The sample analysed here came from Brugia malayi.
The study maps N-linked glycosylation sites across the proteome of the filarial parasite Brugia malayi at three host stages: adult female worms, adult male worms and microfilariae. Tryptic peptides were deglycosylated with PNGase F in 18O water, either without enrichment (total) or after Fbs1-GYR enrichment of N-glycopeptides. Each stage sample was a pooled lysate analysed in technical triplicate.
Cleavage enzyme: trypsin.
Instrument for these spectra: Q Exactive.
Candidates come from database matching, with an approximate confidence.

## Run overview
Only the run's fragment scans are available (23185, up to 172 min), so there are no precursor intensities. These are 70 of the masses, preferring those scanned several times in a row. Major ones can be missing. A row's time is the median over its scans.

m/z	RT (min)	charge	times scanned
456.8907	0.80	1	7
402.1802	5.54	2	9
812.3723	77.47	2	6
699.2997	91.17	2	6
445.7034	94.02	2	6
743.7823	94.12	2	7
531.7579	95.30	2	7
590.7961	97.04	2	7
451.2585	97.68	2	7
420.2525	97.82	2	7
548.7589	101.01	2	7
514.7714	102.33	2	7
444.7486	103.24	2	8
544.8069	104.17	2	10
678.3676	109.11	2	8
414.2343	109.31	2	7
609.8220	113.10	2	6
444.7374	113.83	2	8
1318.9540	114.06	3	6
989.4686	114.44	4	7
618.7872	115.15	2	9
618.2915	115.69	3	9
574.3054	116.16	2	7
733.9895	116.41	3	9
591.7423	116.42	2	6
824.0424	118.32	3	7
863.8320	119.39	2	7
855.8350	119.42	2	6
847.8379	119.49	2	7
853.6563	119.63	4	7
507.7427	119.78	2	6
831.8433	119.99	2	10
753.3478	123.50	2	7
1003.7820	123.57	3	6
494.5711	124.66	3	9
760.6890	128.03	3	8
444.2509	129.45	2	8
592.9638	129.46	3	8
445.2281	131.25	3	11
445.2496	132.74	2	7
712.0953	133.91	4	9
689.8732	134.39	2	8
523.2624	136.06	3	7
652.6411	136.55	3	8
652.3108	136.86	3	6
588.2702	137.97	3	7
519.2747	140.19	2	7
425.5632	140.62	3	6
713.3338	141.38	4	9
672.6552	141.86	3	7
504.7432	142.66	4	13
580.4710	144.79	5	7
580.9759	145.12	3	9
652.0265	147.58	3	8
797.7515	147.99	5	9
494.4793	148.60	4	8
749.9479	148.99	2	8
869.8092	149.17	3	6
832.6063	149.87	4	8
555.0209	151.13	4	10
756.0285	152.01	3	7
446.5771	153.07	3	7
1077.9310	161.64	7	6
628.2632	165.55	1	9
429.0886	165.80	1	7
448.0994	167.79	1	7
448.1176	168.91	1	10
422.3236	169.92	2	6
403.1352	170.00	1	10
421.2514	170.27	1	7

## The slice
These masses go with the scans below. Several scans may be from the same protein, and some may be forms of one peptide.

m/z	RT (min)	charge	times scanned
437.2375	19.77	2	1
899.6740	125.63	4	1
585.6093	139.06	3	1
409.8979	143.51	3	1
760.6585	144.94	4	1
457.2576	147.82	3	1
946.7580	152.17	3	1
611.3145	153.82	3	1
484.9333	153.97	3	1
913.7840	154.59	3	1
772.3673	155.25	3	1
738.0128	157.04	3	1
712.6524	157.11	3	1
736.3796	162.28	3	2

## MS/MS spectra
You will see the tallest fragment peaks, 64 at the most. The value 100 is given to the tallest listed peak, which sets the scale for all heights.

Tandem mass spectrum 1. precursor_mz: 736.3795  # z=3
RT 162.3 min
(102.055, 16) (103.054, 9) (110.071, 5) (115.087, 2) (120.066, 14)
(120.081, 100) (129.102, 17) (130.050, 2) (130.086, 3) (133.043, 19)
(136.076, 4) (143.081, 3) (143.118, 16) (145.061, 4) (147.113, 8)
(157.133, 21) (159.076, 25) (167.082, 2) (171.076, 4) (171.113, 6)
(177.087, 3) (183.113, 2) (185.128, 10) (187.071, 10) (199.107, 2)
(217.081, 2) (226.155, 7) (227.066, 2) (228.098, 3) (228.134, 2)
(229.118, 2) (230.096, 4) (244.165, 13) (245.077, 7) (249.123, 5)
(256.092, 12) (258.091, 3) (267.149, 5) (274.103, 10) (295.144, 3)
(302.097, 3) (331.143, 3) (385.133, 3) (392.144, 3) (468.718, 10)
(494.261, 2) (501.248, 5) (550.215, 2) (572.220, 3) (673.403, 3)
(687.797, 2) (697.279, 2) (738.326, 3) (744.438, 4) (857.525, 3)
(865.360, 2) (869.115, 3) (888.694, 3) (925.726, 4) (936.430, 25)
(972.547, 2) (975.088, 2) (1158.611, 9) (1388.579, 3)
Proposed sequence: KLNVAFALDEGLPTDEEAFK
Confidence: 99%
Close rivals: none close
Protein: N-acyl-aliphatic-L-amino acid amidohydrolase (Bm17575, A0A4E9FDX0)
Peak labels: imm(E) 102.055, imm(F) 120.081, y_1-H2O 129.102, y_1-NH3 130.086, y_1 147.113, y_3++ 183.113, int. DEG 302.097, y_8++ 468.718, y_4 494.261, int. PTDEE 572.220, b_6 673.403, y_6 738.326, b_7 744.438, b_8 857.525, y_8 936.430, b_9 972.547, b_11 1158.611

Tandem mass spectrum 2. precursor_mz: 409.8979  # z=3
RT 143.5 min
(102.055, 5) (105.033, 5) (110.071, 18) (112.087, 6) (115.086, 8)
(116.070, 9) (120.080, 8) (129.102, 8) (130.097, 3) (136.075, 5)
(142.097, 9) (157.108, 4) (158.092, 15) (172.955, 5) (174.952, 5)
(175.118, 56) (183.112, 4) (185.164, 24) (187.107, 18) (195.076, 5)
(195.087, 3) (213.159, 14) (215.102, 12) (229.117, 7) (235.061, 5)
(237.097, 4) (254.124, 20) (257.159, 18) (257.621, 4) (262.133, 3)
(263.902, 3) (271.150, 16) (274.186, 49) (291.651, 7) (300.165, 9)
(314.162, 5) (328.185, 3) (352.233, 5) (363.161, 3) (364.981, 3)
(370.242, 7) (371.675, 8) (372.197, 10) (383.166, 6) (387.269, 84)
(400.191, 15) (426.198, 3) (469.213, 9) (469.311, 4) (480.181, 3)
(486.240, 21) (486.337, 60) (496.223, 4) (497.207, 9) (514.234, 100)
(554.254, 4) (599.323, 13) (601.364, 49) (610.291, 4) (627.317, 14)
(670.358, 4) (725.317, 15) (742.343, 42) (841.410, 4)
Proposed sequence: NRENLDVLVR
Confidence: 99%
Close rivals: none close
Protein: Enoyl-[acyl-carrier-protein] reductase, mitochondrial (bma-mecr-1, A0A0I9R2T9)
Peak labels: imm(E) 102.055, imm(R-NH3) 112.087, y_1-H2O 157.108, y_1-NH3 158.092, y_1 175.118, int. VL-CO 185.164, int. DV-CO 187.107, int. VL 213.159, int. DV 215.102, int. LD 229.117, b_2-NH3 254.124, y_2-NH3 257.159, b_4++ 257.621, b_2 271.150, y_2 274.186, b_5++ 314.162, int. LDV 328.185, b_6-NH3++ 363.161, y_3-NH3 370.242, b_6++ 371.675, a_3 372.197, b_3-NH3 383.166, y_3 387.269, b_3 400.191, y_4-NH3 469.311, a_4 486.240, y_4 486.337, b_4-H2O 496.223, b_4-NH3 497.207, b_4 514.234, a_5 599.323, y_5 601.364, b_5-NH3 610.291, b_5 627.317, b_6-NH3 725.317, b_6 742.343, b_7 841.410

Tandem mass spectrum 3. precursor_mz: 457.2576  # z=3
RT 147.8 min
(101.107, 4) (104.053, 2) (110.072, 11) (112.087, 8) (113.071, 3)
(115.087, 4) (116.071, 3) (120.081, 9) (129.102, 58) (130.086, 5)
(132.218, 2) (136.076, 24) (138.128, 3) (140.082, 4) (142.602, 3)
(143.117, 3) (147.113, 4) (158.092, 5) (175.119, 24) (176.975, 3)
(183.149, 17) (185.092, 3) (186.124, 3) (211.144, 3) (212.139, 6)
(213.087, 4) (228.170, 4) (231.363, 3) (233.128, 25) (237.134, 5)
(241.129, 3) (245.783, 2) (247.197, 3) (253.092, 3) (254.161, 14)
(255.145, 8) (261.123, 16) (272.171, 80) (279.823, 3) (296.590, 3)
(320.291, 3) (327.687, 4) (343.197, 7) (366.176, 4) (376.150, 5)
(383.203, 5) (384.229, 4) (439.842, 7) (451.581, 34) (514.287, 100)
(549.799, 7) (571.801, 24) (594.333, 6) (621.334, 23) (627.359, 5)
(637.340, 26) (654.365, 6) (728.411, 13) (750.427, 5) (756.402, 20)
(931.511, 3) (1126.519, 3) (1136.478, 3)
Proposed sequence: KVDPYIPREPR
Confidence: 99%
Close rivals: none close
Protein: Bm7154, isoform b (Bma-clp-1.2, A0A0K0JR49)
Peak labels: a_1 101.107, imm(R-NH3) 112.087, imm(Y) 136.076, y_1-NH3 158.092, y_1 175.119, int. DP-CO 185.092, b_2-NH3 211.144, int. DP 213.087, b_2 228.170, int. PY-CO 233.128, y_2-H2O 254.161, y_2-NH3 255.145, int. PY 261.123, y_2 272.171, y_5++ 327.687, b_3 343.197, int. DPY 376.150, y_3-H2O 383.203, y_6++ 384.229, p-NH3+++ 451.581, y_8++ 514.287, b_9++ 549.799, y_9++ 571.801, y_10++ 621.334, int. PYIPR 627.359, y_5-NH3 637.340, y_5 654.365, y_6-NH3 750.427, int. PYIPRE 756.402

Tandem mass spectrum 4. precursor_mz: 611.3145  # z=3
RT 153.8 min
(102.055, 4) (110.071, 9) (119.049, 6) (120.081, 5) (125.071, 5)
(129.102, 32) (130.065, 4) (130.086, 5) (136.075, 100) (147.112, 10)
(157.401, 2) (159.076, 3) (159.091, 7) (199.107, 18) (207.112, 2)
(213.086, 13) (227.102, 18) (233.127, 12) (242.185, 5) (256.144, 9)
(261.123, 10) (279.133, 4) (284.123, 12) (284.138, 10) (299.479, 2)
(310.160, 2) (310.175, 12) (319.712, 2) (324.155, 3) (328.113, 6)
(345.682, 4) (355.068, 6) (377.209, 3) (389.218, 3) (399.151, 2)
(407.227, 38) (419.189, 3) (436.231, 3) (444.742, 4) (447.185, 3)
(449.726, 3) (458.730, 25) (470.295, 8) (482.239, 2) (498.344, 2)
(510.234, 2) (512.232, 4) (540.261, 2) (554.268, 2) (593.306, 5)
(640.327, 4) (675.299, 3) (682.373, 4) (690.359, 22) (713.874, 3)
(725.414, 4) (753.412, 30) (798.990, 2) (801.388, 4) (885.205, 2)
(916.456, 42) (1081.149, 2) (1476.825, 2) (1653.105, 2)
Proposed sequence: LKLDPDAYPEPWPYK
Confidence: 99%
Close rivals: none close
Protein: NADH dehydrogenase [ubiquinone] 1 alpha subcomplex subunit 10, mitochondrial (bma-nuo-4, A0A0H5SNW0)
Peak labels: imm(E) 102.055, y_1-H2O 129.102, y_1-NH3 130.086, imm(Y) 136.075, y_1 147.112, imm(W) 159.091, int. PE-CO 199.107, int. DP 213.086, int. PE 227.102, int. YP-CO 233.127, b_2 242.185, int. PW-CO 256.144, int. YP 261.123, int. PDA 284.123, int. PW 284.138, y_2 310.175, int. PEP 324.155, int. DPD 328.113, y_5++ 345.682, b_7++ 377.209, y_3-H2O 389.218, int. DPDA 399.151, y_3 407.227, int. PDAY 447.185, y_7-H2O++ 449.726, y_7++ 458.730, b_4 470.295, int. PEPW 510.234, y_8++ 540.261, y_4 593.306, b_6 682.373, y_5 690.359, a_7 725.414, b_7 753.412, y_6-H2O 801.388, y_7 916.456

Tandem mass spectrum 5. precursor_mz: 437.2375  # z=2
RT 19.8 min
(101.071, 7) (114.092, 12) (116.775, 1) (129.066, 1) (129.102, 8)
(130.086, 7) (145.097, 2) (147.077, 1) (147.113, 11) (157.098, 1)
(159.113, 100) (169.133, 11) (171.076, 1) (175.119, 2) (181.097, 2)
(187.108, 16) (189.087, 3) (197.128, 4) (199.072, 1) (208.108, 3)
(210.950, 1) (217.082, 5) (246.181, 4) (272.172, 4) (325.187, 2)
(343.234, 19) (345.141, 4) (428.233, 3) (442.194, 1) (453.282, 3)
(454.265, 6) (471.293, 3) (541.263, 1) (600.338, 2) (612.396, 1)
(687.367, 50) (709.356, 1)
Proposed sequence: SVSEQPVK
Confidence: 99%
Close rivals: none close
Protein: Ubiquitin carboxyl-terminal hydrolase (Bma-usp-5, A0A4E9FFI6)
Peak labels: imm(Q) 101.071, y_1-H2O 129.102, y_1-NH3 130.086, y_1 147.113, a_2 159.113, int. PV-CO 169.133, b_2 187.108, int. SE-CO 189.087, int. PV 197.128, int. SE-H2O 199.072, int. SE 217.082, y_2 246.181, int. QPV 325.187, y_3 343.234, int. SEQ 345.141, p-H2O++ 428.233, int. SEQP 442.194, y_4-H2O 453.282, y_4-NH3 454.265, y_4 471.293, y_5 600.338, y_6 687.367, b_7-H2O 709.356

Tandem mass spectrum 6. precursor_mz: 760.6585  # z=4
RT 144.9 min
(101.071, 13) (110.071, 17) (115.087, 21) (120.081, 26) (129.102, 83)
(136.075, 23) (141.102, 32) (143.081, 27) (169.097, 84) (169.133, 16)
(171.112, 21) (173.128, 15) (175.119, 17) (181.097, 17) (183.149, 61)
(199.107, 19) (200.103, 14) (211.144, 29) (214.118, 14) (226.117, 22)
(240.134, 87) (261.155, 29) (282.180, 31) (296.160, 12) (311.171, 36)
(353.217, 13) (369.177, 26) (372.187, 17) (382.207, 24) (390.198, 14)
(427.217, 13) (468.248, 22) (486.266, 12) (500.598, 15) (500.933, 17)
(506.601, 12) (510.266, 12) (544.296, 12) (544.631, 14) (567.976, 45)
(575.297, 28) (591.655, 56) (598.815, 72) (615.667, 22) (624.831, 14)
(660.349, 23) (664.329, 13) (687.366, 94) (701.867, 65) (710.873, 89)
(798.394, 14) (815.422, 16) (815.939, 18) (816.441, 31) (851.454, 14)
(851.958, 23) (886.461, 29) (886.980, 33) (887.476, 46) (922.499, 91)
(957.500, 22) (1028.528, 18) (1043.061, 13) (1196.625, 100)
Proposed sequence: KNDKPPTPVGDVATPIAAAPAAAAQPTVENK
Confidence: 99%
Close rivals: none close
Protein: Bm7903 (Bm7903, A0A4E9FTR6)
Peak labels: imm(Q) 101.071, int. AA-CO 115.087, y_1-H2O 129.102, int. AP-CO 141.102, int. AA 143.081, int. AP 169.097, int. VA 171.112, int. PT-H2O 181.097, int. PI-CO 183.149, int. PT 199.107, int. AQ 200.103, int. PI 211.144, int. AAA 214.118, b_2-NH3 226.117, int. AAP 240.134, y_2 261.155, int. PIA 282.180, int. PPT 296.160, int. AAAP 311.171, int. PIAA 353.217, int. PVGD 369.177, y_3-H2O 372.187, b_7-H2O++ 382.207, y_3 390.198, int. PTVE 427.217, int. PVGDV 468.248, b_4 486.266, b_15+++ 506.601, int. PAAAAQ 510.266, b_16+++ 544.296, b_16+++ isotope 544.631, b_17+++ 567.976, b_11++ 575.297, b_18+++ 591.655, y_12++ 598.815, b_12++ 624.831, b_13++ 660.349, y_6 687.366, b_14-H2O++ 701.867, b_14++ 710.873, y_7-NH3 798.394, y_7 815.422, b_16++ 815.939, b_16++ isotope 816.441, b_17++ 851.454, y_18-H2O++ 851.958, y_8 886.461, b_18++ 886.980, y_19-H2O++ 887.476, b_19++ 922.499, y_9 957.500, y_10 1028.528, y_12 1196.625

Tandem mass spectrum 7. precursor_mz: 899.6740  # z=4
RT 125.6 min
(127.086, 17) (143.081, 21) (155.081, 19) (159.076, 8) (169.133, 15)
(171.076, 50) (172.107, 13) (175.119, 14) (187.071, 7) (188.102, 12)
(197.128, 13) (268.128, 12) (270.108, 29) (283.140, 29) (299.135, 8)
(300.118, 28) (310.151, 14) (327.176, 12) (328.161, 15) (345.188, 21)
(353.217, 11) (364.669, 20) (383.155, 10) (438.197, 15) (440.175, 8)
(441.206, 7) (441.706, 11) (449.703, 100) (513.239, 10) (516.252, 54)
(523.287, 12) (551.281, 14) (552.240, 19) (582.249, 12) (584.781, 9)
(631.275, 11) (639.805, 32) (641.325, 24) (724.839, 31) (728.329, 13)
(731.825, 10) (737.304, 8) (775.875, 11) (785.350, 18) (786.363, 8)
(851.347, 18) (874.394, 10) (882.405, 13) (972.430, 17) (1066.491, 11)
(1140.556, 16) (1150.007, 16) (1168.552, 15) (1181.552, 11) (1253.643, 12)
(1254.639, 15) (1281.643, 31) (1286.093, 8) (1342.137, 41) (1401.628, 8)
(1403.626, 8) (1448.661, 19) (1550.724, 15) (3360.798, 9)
Proposed sequence: no reliable match

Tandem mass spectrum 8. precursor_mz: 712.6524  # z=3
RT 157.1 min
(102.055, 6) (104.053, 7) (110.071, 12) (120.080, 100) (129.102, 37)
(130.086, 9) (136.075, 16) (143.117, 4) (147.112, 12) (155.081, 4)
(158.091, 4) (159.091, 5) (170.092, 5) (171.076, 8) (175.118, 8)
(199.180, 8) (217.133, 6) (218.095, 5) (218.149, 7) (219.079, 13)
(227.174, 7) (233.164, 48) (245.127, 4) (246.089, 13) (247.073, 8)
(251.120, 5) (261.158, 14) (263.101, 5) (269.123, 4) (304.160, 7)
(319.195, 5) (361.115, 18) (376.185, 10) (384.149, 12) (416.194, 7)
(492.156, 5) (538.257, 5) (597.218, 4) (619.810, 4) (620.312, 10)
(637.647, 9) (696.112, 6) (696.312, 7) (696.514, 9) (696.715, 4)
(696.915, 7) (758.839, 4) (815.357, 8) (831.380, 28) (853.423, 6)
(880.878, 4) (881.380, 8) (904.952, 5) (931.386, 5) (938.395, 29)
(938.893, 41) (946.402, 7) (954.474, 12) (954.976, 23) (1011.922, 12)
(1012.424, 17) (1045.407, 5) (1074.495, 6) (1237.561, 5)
Proposed sequence: LFDMNMFYKDPGNDETAK
Confidence: 99%
Close rivals: none close
Protein: NADH dehydrogenase [ubiquinone] 1 alpha subcomplex subunit 10, mitochondrial (bma-nuo-4, A0A0H5SNW0)
Peak labels: imm(E) 102.055, imm(M) 104.053, imm(F) 120.080, y_1-H2O 129.102, y_1-NH3 130.086, imm(Y) 136.075, y_1 147.112, int. PG 155.081, int. MN-CO 218.095, y_2 218.149, int. DM-CO 219.079, a_2 233.164, int. MN 246.089, int. DM 247.073, b_2 261.158, int. FD 263.101, int. PGN 269.123, y_3 319.195, int. DMN 361.115, b_3 376.185, int. DPGN 384.149, y_8++ 416.194, int. DMNM 492.156, y_14++ 815.357, y_8 831.380, y_15++ 880.878, y_15++ isotope 881.380, y_16++ 938.395, y_16++ isotope 938.893, y_9 946.402, y_17++ 1011.922, y_17++ isotope 1012.424, b_8-NH3 1045.407, y_10 1074.495, y_11 1237.561

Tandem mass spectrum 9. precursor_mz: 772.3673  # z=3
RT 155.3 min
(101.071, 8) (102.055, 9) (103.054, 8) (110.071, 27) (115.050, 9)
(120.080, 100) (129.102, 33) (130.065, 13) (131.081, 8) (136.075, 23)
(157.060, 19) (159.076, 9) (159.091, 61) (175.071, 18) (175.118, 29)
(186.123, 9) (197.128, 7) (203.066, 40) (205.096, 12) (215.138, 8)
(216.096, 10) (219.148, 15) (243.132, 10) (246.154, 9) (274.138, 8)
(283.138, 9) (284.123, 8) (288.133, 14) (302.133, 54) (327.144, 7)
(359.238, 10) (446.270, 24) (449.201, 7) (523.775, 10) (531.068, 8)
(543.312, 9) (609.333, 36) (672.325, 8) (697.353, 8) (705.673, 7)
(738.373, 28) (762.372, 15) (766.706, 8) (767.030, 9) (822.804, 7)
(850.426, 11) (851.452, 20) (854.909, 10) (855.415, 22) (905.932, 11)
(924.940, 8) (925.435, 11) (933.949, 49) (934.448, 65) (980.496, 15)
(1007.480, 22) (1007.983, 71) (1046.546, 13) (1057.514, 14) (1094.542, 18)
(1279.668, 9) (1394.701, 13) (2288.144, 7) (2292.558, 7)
Proposed sequence: SDVFGTWENGKNELEYSIAR
Confidence: 99%
Close rivals: none close
Protein: NADH dehydrogenase [ubiquinone] 1 alpha subcomplex subunit 10, mitochondrial (bma-nuo-4, A0A0H5SNW0)
Peak labels: imm(E) 102.055, imm(F) 120.080, int. GT-CO 131.081, imm(Y) 136.075, int. GT 159.076, imm(W) 159.091, a_2 175.071, y_1 175.118, int. GK 186.123, b_2 203.066, int. FG 205.096, int. EL-CO 215.138, int. EL 243.132, y_2 246.154, a_3 274.138, b_3-H2O 284.123, int. TW 288.133, b_3 302.133, y_3 359.238, y_4 446.270, b_4 449.201, y_5 609.333, y_12++ 697.353, y_6 738.373, y_7 851.452, y_14++ 854.909, y_16-H2O++ 924.940, y_16-NH3++ 925.435, y_16++ 933.949, y_16++ isotope 934.448, y_8 980.496, y_17++ 1007.480, y_9 1094.542, y_11 1279.668

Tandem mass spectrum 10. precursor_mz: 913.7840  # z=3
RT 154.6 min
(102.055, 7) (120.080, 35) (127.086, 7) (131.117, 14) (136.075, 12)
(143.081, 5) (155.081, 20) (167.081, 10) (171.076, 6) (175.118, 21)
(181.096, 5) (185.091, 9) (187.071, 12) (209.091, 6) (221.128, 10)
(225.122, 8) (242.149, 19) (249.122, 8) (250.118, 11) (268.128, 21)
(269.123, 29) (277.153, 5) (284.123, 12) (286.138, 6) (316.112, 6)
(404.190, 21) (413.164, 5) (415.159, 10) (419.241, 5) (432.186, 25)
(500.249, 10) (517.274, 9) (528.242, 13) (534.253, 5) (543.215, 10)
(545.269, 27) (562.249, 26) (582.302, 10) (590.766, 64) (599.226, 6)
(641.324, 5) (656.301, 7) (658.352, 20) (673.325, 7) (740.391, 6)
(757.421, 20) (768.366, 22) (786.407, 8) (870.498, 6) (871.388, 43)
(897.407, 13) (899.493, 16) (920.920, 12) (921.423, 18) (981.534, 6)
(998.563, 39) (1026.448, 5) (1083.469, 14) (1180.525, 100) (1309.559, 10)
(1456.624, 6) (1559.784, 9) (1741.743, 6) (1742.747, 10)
Proposed sequence: LQPGNYIIVPSTFEPGEEGEYMLR
Confidence: 99%
Close rivals: none close
Protein: Bm7154, isoform b (Bma-clp-1.2, A0A0K0JR49)
Peak labels: imm(E) 102.055, imm(F) 120.080, int. PG-CO 127.086, imm(Y) 136.075, int. PG 155.081, int. PS-H2O 167.081, y_1 175.118, int. PS 185.091, int. GE 187.071, int. TF-CO 221.128, b_2-NH3 225.122, b_2 242.149, int. TF 249.122, int. PST-H2O 268.128, int. PGN 269.123, int. YI 277.153, int. EPG 284.123, int. PST 286.138, int. GEE 316.112, int. EPGE 413.164, y_3 419.241, int. PGNY 432.186, int. PGNYI 545.269, int. PSTFE 562.249, y_4 582.302, y_10++ 590.766, int. PGEEGE 599.226, b_6-NH3 656.301, int. PGNYII 658.352, b_6 673.325, y_6 768.366, b_7 786.407, y_15++ 871.388, y_7 897.407, b_8 899.493, y_16++ 920.920, y_16++ isotope 921.423, b_9-NH3 981.534, b_9 998.563, y_8 1026.448, y_9 1083.469, y_10 1180.525, y_11 1309.559, y_12 1456.624, b_14 1559.784, y_15 1741.743, y_15 isotope 1742.747

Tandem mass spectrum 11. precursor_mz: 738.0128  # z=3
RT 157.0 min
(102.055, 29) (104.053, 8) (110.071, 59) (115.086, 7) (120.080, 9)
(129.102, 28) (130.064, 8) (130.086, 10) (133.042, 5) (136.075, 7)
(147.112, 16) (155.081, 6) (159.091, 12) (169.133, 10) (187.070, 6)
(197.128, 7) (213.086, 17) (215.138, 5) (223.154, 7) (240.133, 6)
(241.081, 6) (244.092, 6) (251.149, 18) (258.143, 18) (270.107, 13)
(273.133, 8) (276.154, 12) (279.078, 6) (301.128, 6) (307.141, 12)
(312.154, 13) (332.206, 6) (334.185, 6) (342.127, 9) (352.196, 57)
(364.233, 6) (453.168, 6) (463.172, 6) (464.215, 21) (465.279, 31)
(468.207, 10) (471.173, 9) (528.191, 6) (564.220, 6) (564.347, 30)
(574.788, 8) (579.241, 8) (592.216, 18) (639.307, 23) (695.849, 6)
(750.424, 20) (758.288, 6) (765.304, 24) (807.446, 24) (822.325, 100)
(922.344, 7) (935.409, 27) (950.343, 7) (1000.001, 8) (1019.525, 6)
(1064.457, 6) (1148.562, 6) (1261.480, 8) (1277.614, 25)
Proposed sequence: TLHLVWGPDEEIGGEDGMEK
Confidence: 99%
Close rivals: none close
Protein: N-acyl-aliphatic-L-amino acid amidohydrolase (Bm17575, A0A4E9FDX0)
Peak labels: imm(E) 102.055, imm(M) 104.053, imm(H) 110.071, y_1-H2O 129.102, y_1-NH3 130.086, y_1 147.112, int. GP 155.081, imm(W) 159.091, int. GE 187.070, b_2-H2O 197.128, int. PD 213.086, b_2 215.138, int. LH-CO 223.154, int. GGE 244.092, int. LH 251.149, y_2-H2O 258.143, int. GPD 270.107, y_2 276.154, b_3-H2O 334.185, int. PDE 342.127, b_3 352.196, int. LHL 364.233, y_4 464.215, b_4 465.279, y_9++ 468.207, int. PDEE 471.173, b_5 564.347, b_10++ 574.788, y_5 579.241, b_11++ 639.307, b_12++ 695.849, b_6 750.424, y_7 765.304, b_7 807.446, y_8 822.325, y_9 935.409, b_9 1019.525, y_10 1064.457, b_10 1148.562, b_11 1277.614

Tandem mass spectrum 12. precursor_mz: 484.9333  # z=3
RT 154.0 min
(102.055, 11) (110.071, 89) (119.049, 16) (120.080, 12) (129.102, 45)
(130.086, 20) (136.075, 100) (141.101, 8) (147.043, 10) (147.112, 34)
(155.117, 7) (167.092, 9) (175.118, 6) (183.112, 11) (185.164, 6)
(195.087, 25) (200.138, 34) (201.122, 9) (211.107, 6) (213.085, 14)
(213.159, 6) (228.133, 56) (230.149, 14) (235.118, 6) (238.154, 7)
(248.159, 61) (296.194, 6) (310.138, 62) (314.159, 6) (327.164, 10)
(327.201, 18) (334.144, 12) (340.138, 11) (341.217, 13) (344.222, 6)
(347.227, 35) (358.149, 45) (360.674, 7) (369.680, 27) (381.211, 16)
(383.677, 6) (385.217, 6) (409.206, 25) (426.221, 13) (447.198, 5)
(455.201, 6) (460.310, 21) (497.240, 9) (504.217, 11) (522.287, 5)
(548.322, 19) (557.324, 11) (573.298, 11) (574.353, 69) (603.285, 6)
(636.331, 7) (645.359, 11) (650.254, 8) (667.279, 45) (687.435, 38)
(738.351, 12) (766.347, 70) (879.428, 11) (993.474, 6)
Proposed sequence: YGHPPDVLNLVTK
Confidence: 99%
Close rivals: none close
Protein: Enoyl-[acyl-carrier-protein] reductase, mitochondrial (bma-mecr-1, A0A0I9R2T9)
Peak labels: imm(H) 110.071, y_1-H2O 129.102, y_1-NH3 130.086, imm(Y) 136.075, y_1 147.112, int. GH-CO 167.092, int. VT-H2O 183.112, int. VL-CO 185.164, int. GH 195.087, int. LN-CO 200.138, int. VT 201.122, int. PD 213.085, int. VL 213.159, int. LN 228.133, y_2-H2O 230.149, int. HP 235.118, y_2 248.159, int. PPD 310.138, int. VLN 327.201, b_6++ 334.144, b_3-H2O 340.138, int. LNL 341.217, y_6++ 344.222, y_3 347.227, b_3 358.149, b_7++ 383.677, int. PPDV 409.206, int. HPPD 447.198, b_4 455.201, y_4 460.310, b_9++ 497.240, int. PPDVL 522.287, y_10++ 548.322, y_5-NH3 557.324, y_5 574.353, int. PPDVLN 636.331, y_12++ 645.359, b_6 667.279, y_6 687.435, a_7 738.351, b_7 766.347, b_8 879.428, b_9 993.474

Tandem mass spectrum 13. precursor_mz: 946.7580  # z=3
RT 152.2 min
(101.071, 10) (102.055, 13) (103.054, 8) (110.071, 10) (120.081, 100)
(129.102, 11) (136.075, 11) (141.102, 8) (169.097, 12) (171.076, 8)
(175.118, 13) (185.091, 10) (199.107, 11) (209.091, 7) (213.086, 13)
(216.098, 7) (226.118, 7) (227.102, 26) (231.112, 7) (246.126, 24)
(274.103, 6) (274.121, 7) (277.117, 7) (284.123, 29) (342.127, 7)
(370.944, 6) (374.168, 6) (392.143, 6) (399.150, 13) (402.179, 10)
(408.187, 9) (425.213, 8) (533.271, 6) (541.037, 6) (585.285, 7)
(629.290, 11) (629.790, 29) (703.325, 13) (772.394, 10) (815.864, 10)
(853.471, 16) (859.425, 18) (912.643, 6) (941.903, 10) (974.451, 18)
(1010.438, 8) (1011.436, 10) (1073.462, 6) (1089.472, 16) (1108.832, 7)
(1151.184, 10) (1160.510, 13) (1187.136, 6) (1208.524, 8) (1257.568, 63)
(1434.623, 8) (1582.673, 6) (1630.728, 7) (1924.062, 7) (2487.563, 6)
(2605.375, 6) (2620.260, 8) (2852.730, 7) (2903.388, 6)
Proposed sequence: C[Carbamidomethyl]LQSNTLFEDPEFPADDSSLFYSR
Confidence: 99%
Close rivals: none close
Protein: Bm7154, isoform b (Bma-clp-1.2, A0A0K0JR49)
Peak labels: imm(Q) 101.071, imm(E) 102.055, imm(F) 120.081, imm(Y) 136.075, int. PA-CO 141.102, int. PA 169.097, y_1 175.118, int. DP-CO 185.091, int. PE-CO 199.107, int. PE-H2O 209.091, int. DP 213.086, int. QS 216.098, int. PE 227.102, a_2 246.126, b_2 274.121, int. FE 277.117, int. PAD 284.123, int. EDP 342.127, int. PEF 374.168, int. FED 392.143, int. PADD 399.150, b_3 402.179, y_3-NH3 408.187, y_3 425.213, y_11++ 629.290, y_6 772.394, y_14++ 815.864, y_7 859.425, y_8 974.451, y_17++ 1011.436, y_9 1089.472, y_10 1160.510, b_10 1208.524, y_11 1257.568, b_12 1434.623, y_14 1630.728

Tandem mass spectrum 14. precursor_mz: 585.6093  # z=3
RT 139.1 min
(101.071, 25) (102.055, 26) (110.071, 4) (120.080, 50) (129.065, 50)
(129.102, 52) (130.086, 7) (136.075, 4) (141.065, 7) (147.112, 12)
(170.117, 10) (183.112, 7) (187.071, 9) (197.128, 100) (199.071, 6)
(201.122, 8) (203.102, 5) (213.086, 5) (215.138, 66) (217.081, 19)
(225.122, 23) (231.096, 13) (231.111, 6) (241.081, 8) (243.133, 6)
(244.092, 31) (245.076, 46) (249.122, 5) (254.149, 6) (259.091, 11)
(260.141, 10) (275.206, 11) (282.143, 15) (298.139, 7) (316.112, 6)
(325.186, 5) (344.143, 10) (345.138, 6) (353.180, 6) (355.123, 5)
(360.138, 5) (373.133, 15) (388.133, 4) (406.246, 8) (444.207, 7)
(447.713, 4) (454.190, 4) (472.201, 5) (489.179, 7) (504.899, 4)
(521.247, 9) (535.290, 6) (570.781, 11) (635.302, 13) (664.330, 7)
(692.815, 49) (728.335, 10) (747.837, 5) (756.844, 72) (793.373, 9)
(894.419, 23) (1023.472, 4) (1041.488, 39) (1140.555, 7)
Proposed sequence: EIGADEVFTEEEMKK
Confidence: 99%
Close rivals: none close
Protein: Enoyl-[acyl-carrier-protein] reductase, mitochondrial (bma-mecr-1, A0A0I9R2T9)
Peak labels: int. GA-CO 101.071, a_1 102.055, imm(F) 120.080, int. GA 129.065, y_1-H2O 129.102, y_1-NH3 130.086, y_1 147.112, int. AD 187.071, int. TE-CO 203.102, int. TE-H2O 213.086, a_2 215.138, int. DE-CO 217.081, b_2-H2O 225.122, int. TE 231.096, int. FT-H2O 231.111, int. EE-H2O 241.081, b_2 243.133, int. GAD 244.092, int. DE 245.076, int. FT 249.122, int. EE 259.091, int. MK 260.141, y_2 275.206, b_3-H2O 282.143, int. ADE 316.112, int. DEV 344.143, b_4-H2O 353.180, int. TEE 360.138, int. GADE 373.133, int. EEE 388.133, y_3 406.246, y_7++ 447.713, int. TEEE 489.179, y_13+++ 504.899, y_8++ 521.247, y_4 535.290, y_9++ 570.781, y_10++ 635.302, y_5 664.330, y_11++ 692.815, y_12++ 728.335, y_13-H2O++ 747.837, y_13++ 756.844, y_6 793.373, y_7 894.419, y_8-H2O 1023.472, y_8 1041.488, y_9 1140.555

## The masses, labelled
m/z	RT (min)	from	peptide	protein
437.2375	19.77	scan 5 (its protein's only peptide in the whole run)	SVSEQPVK	Bma-usp-5 (rests on one peptide)
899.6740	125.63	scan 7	unassigned	-
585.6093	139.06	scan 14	EIGADEVFTEEEMKK	bma-mecr-1
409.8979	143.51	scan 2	NRENLDVLVR	bma-mecr-1
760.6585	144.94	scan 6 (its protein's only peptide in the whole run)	KNDKPPTPVGDVATPIAAAPAAAAQPTVENK	Bm7903 (A0A4E9FTR6) (rests on one peptide)
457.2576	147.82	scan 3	KVDPYIPREPR	Bma-clp-1.2
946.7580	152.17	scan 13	C[Carbamidomethyl]LQSNTLFEDPEFPADDSSLFYSR	Bma-clp-1.2
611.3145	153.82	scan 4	LKLDPDAYPEPWPYK	bma-nuo-4
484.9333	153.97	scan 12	YGHPPDVLNLVTK	bma-mecr-1
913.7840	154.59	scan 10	LQPGNYIIVPSTFEPGEEGEYMLR	Bma-clp-1.2
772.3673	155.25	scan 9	SDVFGTWENGKNELEYSIAR	bma-nuo-4
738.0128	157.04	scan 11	TLHLVWGPDEEIGGEDGMEK	N-acyl-aliphatic-L-amino acid amidohydrolase (A0A4E9FDX0)
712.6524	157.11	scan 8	LFDMNMFYKDPGNDETAK	bma-nuo-4
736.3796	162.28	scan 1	KLNVAFALDEGLPTDEEAFK	N-acyl-aliphatic-L-amino acid amidohydrolase (A0A4E9FDX0)

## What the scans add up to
- Scans 1 and 11: 2 peptides of N-acyl-aliphatic-L-amino acid amidohydrolase (Bm17575, A0A4E9FDX0). These scans cover residues 145-164 and 173-192 of its 410 residues.
- Scans 2, 12 and 14: 3 peptides of Enoyl-[acyl-carrier-protein] reductase, mitochondrial (bma-mecr-1, A0A0I9R2T9). These scans cover residues 32-44, 198-207 and 211-225 of its 351 residues.
- Scans 3, 10 and 13: 3 peptides of Bm7154, isoform b (Bma-clp-1.2, A0A0K0JR49). These scans cover residues 160-170, 194-217 and 649-672 of its 682 residues.
- Scans 4, 8 and 9: 3 peptides of NADH dehydrogenase [ubiquinone] 1 alpha subcomplex subunit 10, mitochondrial (bma-nuo-4, A0A0H5SNW0). These scans cover residues 41-55, 136-153 and 310-329 of its 440 residues.